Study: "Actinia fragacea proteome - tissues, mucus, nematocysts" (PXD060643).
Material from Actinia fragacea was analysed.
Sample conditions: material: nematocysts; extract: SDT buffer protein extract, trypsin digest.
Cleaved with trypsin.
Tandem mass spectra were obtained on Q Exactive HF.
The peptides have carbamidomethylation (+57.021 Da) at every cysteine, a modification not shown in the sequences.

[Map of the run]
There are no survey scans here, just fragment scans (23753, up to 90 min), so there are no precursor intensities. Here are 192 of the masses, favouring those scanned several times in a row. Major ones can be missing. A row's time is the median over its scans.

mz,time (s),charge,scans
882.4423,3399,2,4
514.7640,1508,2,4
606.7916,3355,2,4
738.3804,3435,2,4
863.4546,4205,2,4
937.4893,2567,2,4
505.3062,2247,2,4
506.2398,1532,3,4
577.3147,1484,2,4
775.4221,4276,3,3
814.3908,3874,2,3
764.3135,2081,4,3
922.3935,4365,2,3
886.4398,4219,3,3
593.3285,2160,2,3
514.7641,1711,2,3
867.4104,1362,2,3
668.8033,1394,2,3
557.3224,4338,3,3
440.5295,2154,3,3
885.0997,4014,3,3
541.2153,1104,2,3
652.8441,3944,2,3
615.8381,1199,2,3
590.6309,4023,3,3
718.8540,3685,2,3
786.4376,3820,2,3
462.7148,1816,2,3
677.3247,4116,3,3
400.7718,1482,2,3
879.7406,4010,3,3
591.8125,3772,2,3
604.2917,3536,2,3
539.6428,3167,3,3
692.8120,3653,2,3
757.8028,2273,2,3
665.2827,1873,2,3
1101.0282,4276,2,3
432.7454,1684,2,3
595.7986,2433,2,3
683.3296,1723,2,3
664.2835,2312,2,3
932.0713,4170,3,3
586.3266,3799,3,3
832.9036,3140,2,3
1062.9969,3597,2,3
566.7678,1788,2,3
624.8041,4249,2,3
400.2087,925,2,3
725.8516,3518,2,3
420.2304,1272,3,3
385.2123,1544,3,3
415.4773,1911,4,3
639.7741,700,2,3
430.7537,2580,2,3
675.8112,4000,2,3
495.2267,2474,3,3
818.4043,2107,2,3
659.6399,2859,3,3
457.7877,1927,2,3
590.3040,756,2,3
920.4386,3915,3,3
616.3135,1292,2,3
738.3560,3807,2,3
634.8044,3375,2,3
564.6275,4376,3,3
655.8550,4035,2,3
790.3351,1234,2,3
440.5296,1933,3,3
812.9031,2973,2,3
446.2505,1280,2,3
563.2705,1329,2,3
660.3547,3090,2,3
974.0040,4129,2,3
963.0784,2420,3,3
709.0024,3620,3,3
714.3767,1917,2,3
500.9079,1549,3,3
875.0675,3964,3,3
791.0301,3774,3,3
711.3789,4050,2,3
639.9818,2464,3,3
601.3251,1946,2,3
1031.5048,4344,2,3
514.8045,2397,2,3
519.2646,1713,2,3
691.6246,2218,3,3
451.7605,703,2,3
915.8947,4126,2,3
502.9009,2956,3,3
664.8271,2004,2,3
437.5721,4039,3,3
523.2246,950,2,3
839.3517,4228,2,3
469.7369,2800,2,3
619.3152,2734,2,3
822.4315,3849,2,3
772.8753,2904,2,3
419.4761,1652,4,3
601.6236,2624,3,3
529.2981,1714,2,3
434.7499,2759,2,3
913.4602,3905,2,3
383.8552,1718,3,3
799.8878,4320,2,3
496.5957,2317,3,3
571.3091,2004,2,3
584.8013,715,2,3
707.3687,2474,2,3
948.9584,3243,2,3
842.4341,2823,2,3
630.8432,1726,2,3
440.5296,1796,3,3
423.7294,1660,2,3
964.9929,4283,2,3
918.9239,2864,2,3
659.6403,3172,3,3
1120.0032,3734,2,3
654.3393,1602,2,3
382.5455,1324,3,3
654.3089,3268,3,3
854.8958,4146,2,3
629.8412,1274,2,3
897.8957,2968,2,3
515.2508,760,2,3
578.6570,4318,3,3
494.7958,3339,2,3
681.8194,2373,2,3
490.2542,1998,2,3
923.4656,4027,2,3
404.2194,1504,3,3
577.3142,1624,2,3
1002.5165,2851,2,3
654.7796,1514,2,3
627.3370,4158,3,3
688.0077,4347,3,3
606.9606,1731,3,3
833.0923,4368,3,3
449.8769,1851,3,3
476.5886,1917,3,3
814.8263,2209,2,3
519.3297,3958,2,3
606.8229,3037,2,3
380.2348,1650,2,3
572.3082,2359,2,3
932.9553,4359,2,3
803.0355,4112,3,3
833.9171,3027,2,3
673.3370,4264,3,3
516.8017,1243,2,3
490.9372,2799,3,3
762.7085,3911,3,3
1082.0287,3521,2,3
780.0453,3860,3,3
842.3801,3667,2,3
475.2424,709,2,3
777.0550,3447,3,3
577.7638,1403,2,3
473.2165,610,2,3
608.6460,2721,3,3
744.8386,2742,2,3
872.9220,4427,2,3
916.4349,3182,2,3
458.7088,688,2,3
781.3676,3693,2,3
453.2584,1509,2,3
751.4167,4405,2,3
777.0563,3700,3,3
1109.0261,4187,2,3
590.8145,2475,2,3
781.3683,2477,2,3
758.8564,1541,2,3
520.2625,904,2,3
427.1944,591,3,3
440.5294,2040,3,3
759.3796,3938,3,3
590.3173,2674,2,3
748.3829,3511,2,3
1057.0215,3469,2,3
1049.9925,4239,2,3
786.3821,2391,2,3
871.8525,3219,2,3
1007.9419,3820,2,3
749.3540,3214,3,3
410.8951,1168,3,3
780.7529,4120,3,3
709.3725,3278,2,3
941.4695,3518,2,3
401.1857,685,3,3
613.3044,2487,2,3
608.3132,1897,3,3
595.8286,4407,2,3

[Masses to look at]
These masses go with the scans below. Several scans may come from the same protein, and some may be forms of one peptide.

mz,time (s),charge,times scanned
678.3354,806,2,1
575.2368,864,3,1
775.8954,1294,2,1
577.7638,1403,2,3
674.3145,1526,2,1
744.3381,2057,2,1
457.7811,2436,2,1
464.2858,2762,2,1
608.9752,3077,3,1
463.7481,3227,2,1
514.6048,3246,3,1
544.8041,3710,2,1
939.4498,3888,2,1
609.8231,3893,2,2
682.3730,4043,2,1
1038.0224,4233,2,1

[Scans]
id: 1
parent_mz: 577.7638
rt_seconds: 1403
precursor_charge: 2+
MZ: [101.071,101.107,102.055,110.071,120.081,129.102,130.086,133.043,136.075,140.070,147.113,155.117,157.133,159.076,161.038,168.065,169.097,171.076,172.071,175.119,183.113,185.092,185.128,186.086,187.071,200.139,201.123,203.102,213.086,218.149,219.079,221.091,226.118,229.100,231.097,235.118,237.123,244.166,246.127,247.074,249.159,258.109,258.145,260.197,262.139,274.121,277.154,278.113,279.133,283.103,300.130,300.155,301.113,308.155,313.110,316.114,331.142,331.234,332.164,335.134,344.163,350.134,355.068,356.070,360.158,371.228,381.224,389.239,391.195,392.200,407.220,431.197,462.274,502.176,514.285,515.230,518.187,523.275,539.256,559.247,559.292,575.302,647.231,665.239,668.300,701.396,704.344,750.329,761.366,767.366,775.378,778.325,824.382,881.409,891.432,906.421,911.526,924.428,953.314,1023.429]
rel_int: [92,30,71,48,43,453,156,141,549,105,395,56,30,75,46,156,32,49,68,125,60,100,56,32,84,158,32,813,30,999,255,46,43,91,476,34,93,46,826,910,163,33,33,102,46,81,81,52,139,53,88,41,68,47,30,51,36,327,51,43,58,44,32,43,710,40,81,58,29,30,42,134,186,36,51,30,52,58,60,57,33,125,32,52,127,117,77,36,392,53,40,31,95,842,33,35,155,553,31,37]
Assignment: TEYGEADEIK
Conf.: confident
Other contenders: n/a
From: methylmalonyl-CoA mutase (LOC116299207, A0A6P8I564, Actinia tenebrosa)
Fragment matches:
101.107	K immonium
102.055	E immonium
129.102	y1-H2O
130.086	y1-NH3
136.075	Y immonium
147.113	y1
203.102	a2
213.086	b2-H2O
231.097	b2
258.109	int GEA
260.197	y2
316.114	int EAD
344.163	y6-NH3^2+
350.134	int EYG
371.228	y3-H2O
389.239	y3
575.302	y5
704.344	y6
761.366	y7
906.421	y8-H2O
924.428	y8

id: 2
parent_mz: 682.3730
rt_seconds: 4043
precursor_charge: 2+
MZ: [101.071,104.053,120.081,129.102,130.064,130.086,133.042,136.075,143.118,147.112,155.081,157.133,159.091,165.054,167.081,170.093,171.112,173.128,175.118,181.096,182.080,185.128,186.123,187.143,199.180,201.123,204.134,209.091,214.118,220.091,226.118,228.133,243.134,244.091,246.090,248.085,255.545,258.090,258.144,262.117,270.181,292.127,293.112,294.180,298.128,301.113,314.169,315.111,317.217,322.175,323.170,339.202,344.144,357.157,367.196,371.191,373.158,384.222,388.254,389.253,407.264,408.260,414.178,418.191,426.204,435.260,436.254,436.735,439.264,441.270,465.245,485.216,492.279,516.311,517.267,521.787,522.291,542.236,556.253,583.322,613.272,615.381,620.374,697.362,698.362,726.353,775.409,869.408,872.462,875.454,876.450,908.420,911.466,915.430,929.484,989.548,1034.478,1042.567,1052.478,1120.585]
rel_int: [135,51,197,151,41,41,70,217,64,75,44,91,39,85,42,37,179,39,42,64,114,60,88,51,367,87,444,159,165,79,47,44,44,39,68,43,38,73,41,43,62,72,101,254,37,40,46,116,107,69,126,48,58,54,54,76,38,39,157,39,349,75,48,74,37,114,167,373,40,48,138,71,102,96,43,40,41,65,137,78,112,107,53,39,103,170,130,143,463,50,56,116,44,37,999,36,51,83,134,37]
Assignment: [Gln->pyro-Glu]-QPIIGPCVQAIGK
Conf.: confident
Other contenders: n/a
From: PDZ and LIM domain protein 5-like isoform X2 (LOC116308055, A0A6P8J3P7, Actinia tenebrosa)
Fragment matches:
101.071	Q immonium
129.102	y1-H2O
130.086	y1-NH3
133.042	C(cam) immonium
147.112	y1
181.096	a2
186.123	y2-H2O
204.134	y2
209.091	b2
294.180	a3
315.111	int GPC
317.217	y3
322.175	b3
357.157	int PCV
388.254	y4
407.264	a4
414.178	int GPCV
435.260	b4
436.735	y8^2+
465.245	y9^2+
485.216	int PCVQ
492.279	b5
516.311	y5
521.787	y10^2+
522.291	y10^2+ iso1
556.253	int PCVQA
615.381	y6
775.409	y7
872.462	y8
929.484	y9
1042.567	y10

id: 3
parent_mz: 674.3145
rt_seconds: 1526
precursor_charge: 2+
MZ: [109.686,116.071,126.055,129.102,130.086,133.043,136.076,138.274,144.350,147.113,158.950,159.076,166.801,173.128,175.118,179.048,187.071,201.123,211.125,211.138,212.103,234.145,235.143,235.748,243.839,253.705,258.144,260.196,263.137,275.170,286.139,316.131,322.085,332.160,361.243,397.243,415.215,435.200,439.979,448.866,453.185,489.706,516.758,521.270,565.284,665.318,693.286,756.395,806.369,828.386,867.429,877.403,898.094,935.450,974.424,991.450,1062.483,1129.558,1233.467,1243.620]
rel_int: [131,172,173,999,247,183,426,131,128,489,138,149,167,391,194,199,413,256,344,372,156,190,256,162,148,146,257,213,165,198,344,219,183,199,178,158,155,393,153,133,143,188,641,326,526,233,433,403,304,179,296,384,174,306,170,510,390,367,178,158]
Assignment: GEVANAIEECQK
Conf.: confident
Other contenders: n/a
From: Plasma membrane calcium-transporting ATPase 3-like (LOC116307619, A0A6P8J2D2, Actinia tenebrosa)
Fragment matches:
129.102	y1-H2O
130.086	y1-NH3
133.043	C(cam) immonium
147.113	y1
159.076	a2
187.071	b2
258.144	a3
275.170	y2
286.139	b3
435.200	y3
693.286	y5
806.369	y6
877.403	y7
974.424	y8-NH3
991.450	y8
1062.483	y9

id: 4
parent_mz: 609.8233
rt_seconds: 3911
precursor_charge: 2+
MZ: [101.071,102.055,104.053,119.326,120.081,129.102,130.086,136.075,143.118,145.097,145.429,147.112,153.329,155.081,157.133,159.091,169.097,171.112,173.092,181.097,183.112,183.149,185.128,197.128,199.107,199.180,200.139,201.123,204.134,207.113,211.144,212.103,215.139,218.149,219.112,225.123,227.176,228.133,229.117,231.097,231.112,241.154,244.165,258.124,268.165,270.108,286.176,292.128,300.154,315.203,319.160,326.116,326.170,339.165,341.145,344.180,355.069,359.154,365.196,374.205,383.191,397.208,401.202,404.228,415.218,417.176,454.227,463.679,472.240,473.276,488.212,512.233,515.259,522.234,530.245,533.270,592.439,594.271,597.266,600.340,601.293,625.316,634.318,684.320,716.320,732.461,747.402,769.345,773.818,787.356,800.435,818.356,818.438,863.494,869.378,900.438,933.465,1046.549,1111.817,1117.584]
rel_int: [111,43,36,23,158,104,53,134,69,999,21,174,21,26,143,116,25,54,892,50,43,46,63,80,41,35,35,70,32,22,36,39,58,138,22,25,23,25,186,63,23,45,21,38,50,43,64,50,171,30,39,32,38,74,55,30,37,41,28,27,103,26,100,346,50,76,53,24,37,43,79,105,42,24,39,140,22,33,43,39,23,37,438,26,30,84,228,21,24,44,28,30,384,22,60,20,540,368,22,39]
Assignment: TALDAITEWAK
Conf.: confident
Other contenders: n/a
From: methylmalonyl-CoA mutase (LOC116299207, A0A6P8I564, Actinia tenebrosa)
Fragment matches:
102.055	E immonium
129.102	y1-H2O
130.086	y1-NH3
145.097	a2
147.112	y1
155.081	b2-H2O
157.133	int AL-CO
159.091	W immonium
173.092	b2
185.128	int AL
197.128	int IT-H2O
200.139	y2-H2O
201.123	y2-NH3
215.139	int IT
218.149	y2
229.117	int LD
231.097	int TE
258.124	int WA
268.165	b3-H2O
286.176	b3
300.154	int ALD
326.170	int ITE-H2O
344.180	int ITE
365.196	y6-H2O^2+
374.205	y6^2+
383.191	b4-H2O
401.202	b4
404.228	y3
415.218	int AITE
417.176	int TEW
454.227	b5-H2O
472.240	b5
488.212	int TEWA
515.259	y4-H2O
533.270	y4
634.318	y5
747.402	y6
800.435	y7-H2O
818.438	y7
933.465	y8
1046.549	y9
1117.584	y10

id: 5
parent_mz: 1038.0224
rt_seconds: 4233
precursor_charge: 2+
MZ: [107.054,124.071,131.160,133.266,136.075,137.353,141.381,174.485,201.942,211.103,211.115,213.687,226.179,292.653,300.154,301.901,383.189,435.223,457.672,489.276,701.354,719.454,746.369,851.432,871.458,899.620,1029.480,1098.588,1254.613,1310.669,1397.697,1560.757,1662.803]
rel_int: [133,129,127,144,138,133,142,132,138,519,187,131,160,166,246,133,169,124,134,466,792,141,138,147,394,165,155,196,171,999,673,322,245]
Assignment: no peptide assigned

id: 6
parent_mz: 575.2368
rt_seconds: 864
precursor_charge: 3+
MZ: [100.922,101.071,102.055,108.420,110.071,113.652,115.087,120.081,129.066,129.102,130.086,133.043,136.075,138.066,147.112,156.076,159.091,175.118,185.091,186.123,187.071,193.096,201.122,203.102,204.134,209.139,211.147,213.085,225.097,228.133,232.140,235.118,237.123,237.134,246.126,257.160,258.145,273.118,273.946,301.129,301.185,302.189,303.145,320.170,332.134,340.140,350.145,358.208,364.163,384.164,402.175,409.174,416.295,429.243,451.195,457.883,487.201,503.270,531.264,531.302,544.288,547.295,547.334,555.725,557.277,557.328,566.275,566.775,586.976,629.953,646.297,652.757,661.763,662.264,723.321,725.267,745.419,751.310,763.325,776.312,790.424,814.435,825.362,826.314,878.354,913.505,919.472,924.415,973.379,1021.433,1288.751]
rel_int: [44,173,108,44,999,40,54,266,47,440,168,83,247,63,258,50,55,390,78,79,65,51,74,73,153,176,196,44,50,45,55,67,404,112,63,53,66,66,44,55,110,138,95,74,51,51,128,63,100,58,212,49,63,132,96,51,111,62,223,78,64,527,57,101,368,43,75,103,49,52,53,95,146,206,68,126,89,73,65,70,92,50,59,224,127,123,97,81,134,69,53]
Assignment: TYHPDHFTCNSCGK
Conf.: confident
Other contenders: n/a
From: PDZ and LIM domain protein 5-like isoform X2 (LOC116308055, A0A6P8J3P7, Actinia tenebrosa)
Fragment matches:
110.071	H immonium
120.081	F immonium
129.102	y1-H2O
130.086	y1-NH3
133.043	C(cam) immonium
136.075	Y immonium
147.112	y1
186.123	y2-H2O
204.134	y2
237.123	a2
350.145	int HPD
364.163	y3
384.164	b3-H2O
402.175	b3
451.195	y4
487.201	y12^3+
555.725	y9^2+
652.757	y11-H2O^2+
661.763	y11^2+
662.264	y11^2+ iso1
723.321	a6
725.267	y6
751.310	b6
826.314	y7
973.379	y8

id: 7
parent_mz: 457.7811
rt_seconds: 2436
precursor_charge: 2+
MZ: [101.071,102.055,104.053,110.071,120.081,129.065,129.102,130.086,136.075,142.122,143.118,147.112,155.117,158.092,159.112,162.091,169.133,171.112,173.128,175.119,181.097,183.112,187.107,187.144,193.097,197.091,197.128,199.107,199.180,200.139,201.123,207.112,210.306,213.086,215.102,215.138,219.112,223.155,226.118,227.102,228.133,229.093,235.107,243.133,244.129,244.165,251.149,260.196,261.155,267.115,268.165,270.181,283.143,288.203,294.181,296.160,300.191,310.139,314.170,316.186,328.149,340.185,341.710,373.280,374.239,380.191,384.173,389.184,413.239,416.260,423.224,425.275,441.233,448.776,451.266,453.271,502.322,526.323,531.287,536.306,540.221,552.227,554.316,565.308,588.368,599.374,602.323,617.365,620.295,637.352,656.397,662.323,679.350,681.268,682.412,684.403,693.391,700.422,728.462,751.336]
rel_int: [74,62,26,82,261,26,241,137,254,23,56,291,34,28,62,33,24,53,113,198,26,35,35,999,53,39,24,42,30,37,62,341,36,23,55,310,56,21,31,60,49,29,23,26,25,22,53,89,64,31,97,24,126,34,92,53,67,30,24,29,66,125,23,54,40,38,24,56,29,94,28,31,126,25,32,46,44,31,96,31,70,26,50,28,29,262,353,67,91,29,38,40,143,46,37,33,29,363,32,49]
Assignment: TLTPELIK
Conf.: confident
Other contenders: n/a
From: methylmalonyl-CoA mutase (LOC116299207, A0A6P8I564, Actinia tenebrosa)
Fragment matches:
102.055	E immonium
129.102	y1-H2O
130.086	y1-NH3
147.112	y1
187.144	a2
197.128	b2-H2O
215.138	b2
260.196	y2
300.191	y5^2+
310.139	int TPE-H2O
316.186	b3
328.149	int TPE
340.185	int PEL
341.710	y6-H2O^2+
373.280	y3
413.239	b4
441.233	int LTPE
448.776	prec-H2O^2+
453.271	int PELI
502.322	y4
599.374	y5
637.352	b6-H2O
682.412	y6-H2O
700.422	y6

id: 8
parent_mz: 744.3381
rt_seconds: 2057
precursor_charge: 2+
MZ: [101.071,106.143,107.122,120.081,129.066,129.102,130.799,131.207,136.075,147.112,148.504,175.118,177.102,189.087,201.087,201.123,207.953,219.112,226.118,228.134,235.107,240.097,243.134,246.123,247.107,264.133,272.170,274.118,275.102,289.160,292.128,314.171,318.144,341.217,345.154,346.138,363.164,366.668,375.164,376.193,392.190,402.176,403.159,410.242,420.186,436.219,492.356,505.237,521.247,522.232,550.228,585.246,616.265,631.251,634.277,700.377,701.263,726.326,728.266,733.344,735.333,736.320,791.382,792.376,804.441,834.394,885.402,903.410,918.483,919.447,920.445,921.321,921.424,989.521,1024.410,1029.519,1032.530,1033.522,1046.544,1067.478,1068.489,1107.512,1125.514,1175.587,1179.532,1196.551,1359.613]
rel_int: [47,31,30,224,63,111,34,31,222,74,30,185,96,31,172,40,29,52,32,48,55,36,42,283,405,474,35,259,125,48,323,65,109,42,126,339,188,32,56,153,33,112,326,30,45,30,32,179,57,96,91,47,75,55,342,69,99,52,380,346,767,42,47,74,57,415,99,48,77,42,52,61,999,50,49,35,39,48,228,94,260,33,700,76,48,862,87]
Assignment: QYAGFSTVEESNR
Conf.: fairly confident
Other contenders: n/a
From: methylmalonyl-CoA mutase (LOC116299207, A0A6P8I564, Actinia tenebrosa)
Fragment matches:
101.071	a1
120.081	F immonium
129.066	int AG
136.075	Y immonium
175.118	y1
189.087	int ST
201.123	int TV
235.107	int YA
264.133	a2
274.118	b2-H2O
275.102	b2-NH3
289.160	y2
292.128	b2
345.154	b3-H2O
346.138	b3-NH3
363.164	b3
376.193	y3
392.190	a4
402.176	b4-H2O
403.159	b4-NH3
420.186	b4
505.237	y4
550.228	b5-NH3
616.265	y5-H2O
634.277	y5
733.344	y6
735.333	prec-H2O^2+
834.394	y7
903.410	y8-H2O
921.424	y8
1068.489	y9
1107.512	y10-H2O
1125.514	y10
1179.532	y11-NH3
1196.551	y11
1359.613	y12

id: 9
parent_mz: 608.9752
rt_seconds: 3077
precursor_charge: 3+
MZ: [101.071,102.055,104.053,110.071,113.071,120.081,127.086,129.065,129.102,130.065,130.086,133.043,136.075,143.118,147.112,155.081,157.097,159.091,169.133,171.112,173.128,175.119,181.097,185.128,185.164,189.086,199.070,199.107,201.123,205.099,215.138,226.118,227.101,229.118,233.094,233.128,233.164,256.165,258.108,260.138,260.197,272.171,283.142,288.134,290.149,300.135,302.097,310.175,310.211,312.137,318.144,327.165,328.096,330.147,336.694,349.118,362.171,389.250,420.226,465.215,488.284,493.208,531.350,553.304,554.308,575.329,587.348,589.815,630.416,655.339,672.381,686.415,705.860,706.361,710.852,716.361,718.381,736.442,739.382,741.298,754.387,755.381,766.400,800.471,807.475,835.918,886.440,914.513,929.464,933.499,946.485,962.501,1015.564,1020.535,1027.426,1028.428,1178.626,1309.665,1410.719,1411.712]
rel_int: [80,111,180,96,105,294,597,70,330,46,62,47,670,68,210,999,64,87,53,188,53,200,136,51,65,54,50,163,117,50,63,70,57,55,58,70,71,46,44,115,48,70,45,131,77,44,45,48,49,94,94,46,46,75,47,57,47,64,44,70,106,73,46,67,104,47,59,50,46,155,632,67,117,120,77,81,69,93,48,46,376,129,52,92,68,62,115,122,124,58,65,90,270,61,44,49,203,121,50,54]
Assignment: GPYPTMYTNKPWTIR
Conf.: confident
Other contenders: n/a
From: methylmalonyl-CoA mutase (LOC116299207, A0A6P8I564, Actinia tenebrosa)
Fragment matches:
104.053	M immonium
127.086	a2
136.075	Y immonium
155.081	b2
159.091	W immonium
171.112	int PT-CO
175.119	y1
181.097	int PT-H2O
199.107	int PT
205.099	int TM-CO
215.138	int TI
233.094	int TM
260.138	int WT-CO
288.134	int WT
290.149	a3
300.135	b3-H2O
312.137	int PTM-H2O
318.144	b3
330.147	int PTM
336.694	y5^2+
362.171	int YPT
389.250	y3
493.208	int YPTM
575.329	y4
589.815	y9^2+
655.339	y10^2+
672.381	y5
705.860	y11^2+
706.361	y11^2+ iso1
754.387	y12^2+
800.471	y6
835.918	y13^2+
914.513	y7
1015.564	y8
1178.626	y9
1309.665	y10
1410.719	y11
1411.712	y11 iso1
Probable co-eluting peptide: LNRLPAAASGDMVLATVK (3+, m/z 609.68): y1 147.112, y5 531.350, y6 630.416, b7 736.442, b8 807.475, y9 933.499, y10 1020.535

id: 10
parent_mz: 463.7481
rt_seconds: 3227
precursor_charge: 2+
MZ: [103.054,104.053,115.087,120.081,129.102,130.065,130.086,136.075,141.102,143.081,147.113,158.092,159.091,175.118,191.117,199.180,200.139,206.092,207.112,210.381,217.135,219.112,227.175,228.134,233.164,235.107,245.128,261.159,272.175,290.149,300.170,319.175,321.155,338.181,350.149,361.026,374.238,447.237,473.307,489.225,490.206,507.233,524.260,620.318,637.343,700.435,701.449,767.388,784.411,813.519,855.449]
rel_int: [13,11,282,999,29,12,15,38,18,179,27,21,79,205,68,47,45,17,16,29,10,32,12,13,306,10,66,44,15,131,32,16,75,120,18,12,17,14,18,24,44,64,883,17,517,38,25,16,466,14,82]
Assignment: AAFIWYR
Conf.: confident
Other contenders: n/a
From: (S)-3-amino-2-methylpropionate transaminase (LOC116302375, A0A6P8IM98, Actinia tenebrosa)
Fragment matches:
115.087	a2
120.081	F immonium
136.075	Y immonium
143.081	b2
158.092	y1-NH3
159.091	W immonium
175.118	y1
191.117	int AF-CO
219.112	int AF
233.164	int FI-CO
261.159	int FI
272.175	int IW-CO
290.149	b3
300.170	int IW
319.175	y4^2+
321.155	y2-NH3
338.181	y2
350.149	int WY
447.237	int FIW
507.233	y3-NH3
524.260	y3
620.318	y4-NH3
637.343	y4
767.388	y5-NH3
784.411	y5
855.449	y6

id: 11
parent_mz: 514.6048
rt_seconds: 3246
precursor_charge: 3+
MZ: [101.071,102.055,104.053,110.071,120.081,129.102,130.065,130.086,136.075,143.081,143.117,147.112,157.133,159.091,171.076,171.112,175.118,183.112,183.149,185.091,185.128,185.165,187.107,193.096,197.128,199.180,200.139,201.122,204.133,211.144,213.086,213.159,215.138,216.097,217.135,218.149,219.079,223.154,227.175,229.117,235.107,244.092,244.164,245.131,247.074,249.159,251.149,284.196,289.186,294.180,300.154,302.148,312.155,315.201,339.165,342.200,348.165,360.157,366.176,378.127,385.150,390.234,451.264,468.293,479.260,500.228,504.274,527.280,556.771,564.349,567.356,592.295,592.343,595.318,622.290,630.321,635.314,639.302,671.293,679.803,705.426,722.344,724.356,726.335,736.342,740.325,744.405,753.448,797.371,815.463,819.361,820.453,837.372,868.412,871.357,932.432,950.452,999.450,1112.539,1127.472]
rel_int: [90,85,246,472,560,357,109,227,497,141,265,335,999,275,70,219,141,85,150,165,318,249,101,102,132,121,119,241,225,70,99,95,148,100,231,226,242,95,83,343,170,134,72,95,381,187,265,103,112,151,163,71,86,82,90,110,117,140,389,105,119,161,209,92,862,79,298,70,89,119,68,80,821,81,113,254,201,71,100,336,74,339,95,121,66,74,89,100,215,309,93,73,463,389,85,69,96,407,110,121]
Assignment: HLDILLDTMNSAAK
Conf.: confident
Other contenders: n/a
From: (S)-3-amino-2-methylpropionate transaminase (LOC116302375, A0A6P8IM98, Actinia tenebrosa)
Fragment matches:
104.053	M immonium
110.071	H immonium
129.102	y1-H2O
130.086	y1-NH3
147.112	y1
200.139	y2-H2O
201.122	y2-NH3
218.149	y2
223.154	a2
251.149	b2
289.186	y3
302.148	y6-H2O^2+
342.200	int LDI
348.165	b3-H2O
366.176	b3
451.264	a4
479.260	b4
564.349	a5
592.343	b5
705.426	b6
722.344	y7
819.361	y8-H2O
820.453	b7
837.372	y8
950.452	y9

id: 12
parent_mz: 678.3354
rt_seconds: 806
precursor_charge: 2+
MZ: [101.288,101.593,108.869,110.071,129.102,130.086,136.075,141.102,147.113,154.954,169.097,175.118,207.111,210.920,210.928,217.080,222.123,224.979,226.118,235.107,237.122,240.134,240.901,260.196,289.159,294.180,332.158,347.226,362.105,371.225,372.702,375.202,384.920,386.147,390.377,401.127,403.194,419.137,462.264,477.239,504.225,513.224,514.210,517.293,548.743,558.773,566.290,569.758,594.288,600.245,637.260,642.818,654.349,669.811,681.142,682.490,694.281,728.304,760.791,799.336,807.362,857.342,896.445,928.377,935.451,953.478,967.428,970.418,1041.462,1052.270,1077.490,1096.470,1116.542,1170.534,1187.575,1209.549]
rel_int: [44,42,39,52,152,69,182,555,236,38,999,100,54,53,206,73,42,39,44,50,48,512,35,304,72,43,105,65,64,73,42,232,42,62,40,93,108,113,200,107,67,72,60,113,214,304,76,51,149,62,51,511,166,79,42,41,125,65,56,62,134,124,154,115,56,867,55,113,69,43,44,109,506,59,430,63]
Assignment: APAYGGGQHQEIK
Conf.: fairly confident
Other contenders: n/a
From: PDZ and LIM domain protein 5-like isoform X2 (LOC116308055, A0A6P8J3P7, Actinia tenebrosa)
Fragment matches:
110.071	H immonium
129.102	y1-H2O
130.086	y1-NH3
136.075	Y immonium
141.102	a2
147.113	y1
169.097	b2
207.111	int AY-CO
222.123	b3-H2O
235.107	int AY
240.134	b3
260.196	y2
332.158	int PAY
371.225	y3-H2O
375.202	a4
403.194	b4
477.239	y9^2+
517.293	y4
548.743	b11^2+
558.773	y10^2+
594.288	y11^2+
642.818	y12^2+
654.349	y5
896.445	y8
935.451	y9-H2O
953.478	y9
967.428	b10
1096.470	b11
1116.542	y10
1170.534	y11-NH3
1187.575	y11
1209.549	b12

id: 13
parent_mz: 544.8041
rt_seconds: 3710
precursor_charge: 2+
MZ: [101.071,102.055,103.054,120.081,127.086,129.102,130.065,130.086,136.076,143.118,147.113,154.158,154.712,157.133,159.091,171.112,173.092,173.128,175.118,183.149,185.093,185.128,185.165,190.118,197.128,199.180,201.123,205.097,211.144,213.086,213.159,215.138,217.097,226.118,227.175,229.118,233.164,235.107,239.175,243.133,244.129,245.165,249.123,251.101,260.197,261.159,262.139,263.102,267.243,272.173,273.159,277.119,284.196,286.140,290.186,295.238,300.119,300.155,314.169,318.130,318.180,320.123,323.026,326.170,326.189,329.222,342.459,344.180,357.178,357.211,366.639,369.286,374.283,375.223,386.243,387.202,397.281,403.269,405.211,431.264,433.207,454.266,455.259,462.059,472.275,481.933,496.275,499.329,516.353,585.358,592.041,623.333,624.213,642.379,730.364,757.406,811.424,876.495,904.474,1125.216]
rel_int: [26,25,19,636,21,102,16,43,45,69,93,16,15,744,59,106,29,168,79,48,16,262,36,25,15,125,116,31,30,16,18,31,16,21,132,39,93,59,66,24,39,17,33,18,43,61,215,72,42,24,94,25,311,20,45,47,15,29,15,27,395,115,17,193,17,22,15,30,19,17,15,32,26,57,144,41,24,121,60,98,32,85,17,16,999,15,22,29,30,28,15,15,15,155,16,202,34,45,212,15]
Assignment: ALFDGIPLDK
Conf.: confident
Other contenders: n/a
From: methylmalonyl-CoA mutase (LOC116299207, A0A6P8I564, Actinia tenebrosa)
Fragment matches:
120.081	F immonium
129.102	y1-H2O
130.086	y1-NH3
143.118	int GI-CO
147.113	y1
157.133	a2
171.112	int GI
183.149	int IP-CO
185.128	b2
201.123	int LD-CO
211.144	int IP
229.118	int LD
233.164	int LF-CO
235.107	int FD-CO
244.129	y2-H2O
261.159	int LF
262.139	y2
263.102	int FD
286.140	int DGI
320.123	int FDG
326.170	int PLD
357.211	y3-H2O
375.223	y3
433.207	int LFDG
454.266	y4-H2O
472.275	y4
585.358	y5
642.379	y6
757.406	y7
904.474	y8

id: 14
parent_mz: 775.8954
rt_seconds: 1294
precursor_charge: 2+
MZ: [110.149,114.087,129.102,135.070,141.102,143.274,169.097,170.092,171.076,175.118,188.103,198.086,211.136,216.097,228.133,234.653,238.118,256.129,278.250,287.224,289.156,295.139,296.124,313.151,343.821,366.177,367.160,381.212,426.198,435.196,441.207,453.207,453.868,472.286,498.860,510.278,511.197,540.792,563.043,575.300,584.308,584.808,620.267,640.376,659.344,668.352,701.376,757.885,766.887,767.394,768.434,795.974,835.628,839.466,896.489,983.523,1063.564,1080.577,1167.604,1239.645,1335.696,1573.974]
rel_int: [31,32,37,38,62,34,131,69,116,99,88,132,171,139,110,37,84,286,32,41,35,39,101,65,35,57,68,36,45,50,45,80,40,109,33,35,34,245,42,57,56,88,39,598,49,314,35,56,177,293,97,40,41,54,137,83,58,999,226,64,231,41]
Assignment: QSPASPSGAQPAPTVR
Conf.: fairly confident
Other contenders: n/a
From: PDZ and LIM domain protein 5-like isoform X2 (LOC116308055, A0A6P8J3P7, Actinia tenebrosa)
Fragment matches:
141.102	int PA-CO
169.097	int PA
175.118	y1
188.103	a2
198.086	b2-H2O
216.097	b2
238.118	int SPA-H2O
256.129	int SPA
295.139	b3-H2O
296.124	b3-NH3
313.151	b3
366.177	b4-H2O
367.160	b4-NH3
441.207	int PSGAQ
453.207	b5-H2O
472.286	y4
540.792	y11^2+
575.300	y12-H2O^2+
584.308	y12^2+
640.376	y6
659.344	y14-H2O^2+
668.352	y14^2+
766.887	prec-H2O^2+
767.394	prec-H2O^2+ iso1
768.434	y7
839.466	y8
896.489	y9
983.523	y10
1080.577	y11
1167.604	y12
1335.696	y14

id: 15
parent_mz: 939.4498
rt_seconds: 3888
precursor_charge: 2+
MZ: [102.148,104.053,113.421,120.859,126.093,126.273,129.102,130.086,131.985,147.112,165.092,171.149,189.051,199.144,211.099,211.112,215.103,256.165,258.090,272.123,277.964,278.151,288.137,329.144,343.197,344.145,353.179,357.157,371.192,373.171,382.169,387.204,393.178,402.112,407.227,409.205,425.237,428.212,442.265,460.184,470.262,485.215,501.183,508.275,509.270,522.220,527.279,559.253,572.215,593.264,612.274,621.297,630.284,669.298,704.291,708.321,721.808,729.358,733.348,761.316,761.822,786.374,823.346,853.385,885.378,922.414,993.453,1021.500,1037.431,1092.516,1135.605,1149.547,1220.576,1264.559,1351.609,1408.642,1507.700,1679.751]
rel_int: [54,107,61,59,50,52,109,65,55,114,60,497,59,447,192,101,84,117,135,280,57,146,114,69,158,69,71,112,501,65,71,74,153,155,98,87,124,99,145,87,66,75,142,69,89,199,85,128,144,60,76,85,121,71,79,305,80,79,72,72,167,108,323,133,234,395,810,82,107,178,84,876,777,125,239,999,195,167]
Assignment: VVGDVGMAGVAVDSVEDMK
Conf.: confident
Other contenders: n/a
From: methylmalonyl-CoA mutase (LOC116299207, A0A6P8I564, Actinia tenebrosa)
Fragment matches:
104.053	M immonium
129.102	y1-H2O
130.086	y1-NH3
147.112	y1
171.149	a2
199.144	b2
215.103	int DV
256.165	b3
272.123	int VGD
278.151	y2
288.137	int VGM
329.144	int GDVG
343.197	a4
344.145	int VED
353.179	b4-H2O
371.192	b4
373.171	int AVDS
393.178	y3
442.265	a5
470.262	b5
509.270	b6-H2O
522.220	y4
527.279	b6
621.297	y5
708.321	y6
729.358	b8
786.374	b9
823.346	y7
922.414	y8
993.453	y9
1092.516	y10
1149.547	y11
1220.576	y12
1351.609	y13
1408.642	y14
1507.700	y15
1679.751	y17

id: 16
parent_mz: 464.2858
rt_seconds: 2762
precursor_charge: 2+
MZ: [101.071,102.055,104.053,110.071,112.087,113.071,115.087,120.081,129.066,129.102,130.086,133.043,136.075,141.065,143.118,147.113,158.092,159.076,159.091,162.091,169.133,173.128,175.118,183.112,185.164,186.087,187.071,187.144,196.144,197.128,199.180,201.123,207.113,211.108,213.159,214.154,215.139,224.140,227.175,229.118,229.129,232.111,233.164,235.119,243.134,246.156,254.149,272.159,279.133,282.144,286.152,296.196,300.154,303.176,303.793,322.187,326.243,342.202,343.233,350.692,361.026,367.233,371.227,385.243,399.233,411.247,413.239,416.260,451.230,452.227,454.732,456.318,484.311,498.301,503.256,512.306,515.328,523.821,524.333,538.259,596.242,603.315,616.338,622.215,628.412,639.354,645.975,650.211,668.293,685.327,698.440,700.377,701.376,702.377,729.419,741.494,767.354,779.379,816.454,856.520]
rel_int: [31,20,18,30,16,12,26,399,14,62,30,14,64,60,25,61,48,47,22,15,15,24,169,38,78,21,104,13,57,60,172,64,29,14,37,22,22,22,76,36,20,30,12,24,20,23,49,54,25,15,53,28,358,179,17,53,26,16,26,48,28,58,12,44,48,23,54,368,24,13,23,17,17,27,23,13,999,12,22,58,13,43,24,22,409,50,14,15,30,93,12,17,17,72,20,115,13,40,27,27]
Assignment: ADLIVIGAR
Conf.: confident
Other contenders: n/a
From: Uncharacterized protein LOC116296727 isoform X1 (LOC116296727, A0A6P8HZE4, Actinia tenebrosa)
Fragment matches:
101.071	int GA-CO
112.087	R-NH3 immonium
129.066	int GA
158.092	y1-NH3
159.076	a2
175.118	y1
185.164	int IV-CO
187.071	b2
199.180	int LI-CO
201.123	int DL-CO
213.159	int IV
227.175	int LI
229.118	int DL
229.129	y2-NH3
246.156	y2
272.159	a3
282.144	b3-H2O
286.152	y3-NH3
300.154	b3
303.176	y3
326.243	int LIV
342.202	int DLI
385.243	a4
399.233	y4-NH3
413.239	b4
416.260	y4
484.311	a5
498.301	y5-NH3
512.306	b5
515.328	y5
628.412	y6
741.494	y7
856.520	y8

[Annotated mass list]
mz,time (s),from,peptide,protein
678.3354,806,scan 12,APAYGGGQHQEIK,PDZ and LIM domain protein 5-like isoform X2 (A0A6P8J3P7)
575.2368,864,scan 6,TYHPDHFTCNSCGK,PDZ and LIM domain protein 5-like isoform X2 (A0A6P8J3P7)
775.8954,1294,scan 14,QSPASPSGAQPAPTVR,PDZ and LIM domain protein 5-like isoform X2 (A0A6P8J3P7)
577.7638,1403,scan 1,TEYGEADEIK,methylmalonyl-CoA mutase (A0A6P8I564)
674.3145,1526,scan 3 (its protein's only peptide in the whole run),GEVANAIEECQK,Plasma membrane calcium-transporting ATPase 3-like (A0A6P8J2D2) (rests on one peptide)
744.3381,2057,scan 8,QYAGFSTVEESNR,methylmalonyl-CoA mutase (A0A6P8I564)
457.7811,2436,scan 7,TLTPELIK,methylmalonyl-CoA mutase (A0A6P8I564)
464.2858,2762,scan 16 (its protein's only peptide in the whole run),ADLIVIGAR,Uncharacterized protein LOC116296727 isoform X1 (A0A6P8HZE4) (rests on one peptide)
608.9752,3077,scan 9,GPYPTMYTNKPWTIR,methylmalonyl-CoA mutase (A0A6P8I564)
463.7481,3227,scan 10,AAFIWYR,(S)-3-amino-2-methylpropionate transaminase (A0A6P8IM98)
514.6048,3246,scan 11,HLDILLDTMNSAAK,(S)-3-amino-2-methylpropionate transaminase (A0A6P8IM98)
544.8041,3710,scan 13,ALFDGIPLDK,methylmalonyl-CoA mutase (A0A6P8I564)
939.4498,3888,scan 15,VVGDVGMAGVAVDSVEDMK,methylmalonyl-CoA mutase (A0A6P8I564)
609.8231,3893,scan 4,TALDAITEWAK,methylmalonyl-CoA mutase (A0A6P8I564)
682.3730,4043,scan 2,[Gln->pyro-Glu]-QPIIGPCVQAIGK,PDZ and LIM domain protein 5-like isoform X2 (A0A6P8J3P7)
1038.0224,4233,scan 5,unlabelled,-

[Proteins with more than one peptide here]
- Scans 1, 4, 7, 8, 9, 13 and 15: 7 peptides of methylmalonyl-CoA mutase (LOC116299207, A0A6P8I564, Actinia tenebrosa). These scans cover residues 89-116, 148-176, 527-537, 584-593 and 675-682 of its 746 residues.
- Scans 2, 6, 12 and 14: 4 peptides of PDZ and LIM domain protein 5-like isoform X2 (LOC116308055, A0A6P8J3P7, Actinia tenebrosa). These scans cover residues 130-145, 383-395 and 477-503 of its 586 residues.
- Scans 10 and 11: 2 peptides of (S)-3-amino-2-methylpropionate transaminase (LOC116302375, A0A6P8IM98, Actinia tenebrosa). These scans cover residues 171-177 and 481-494 of its 505 residues.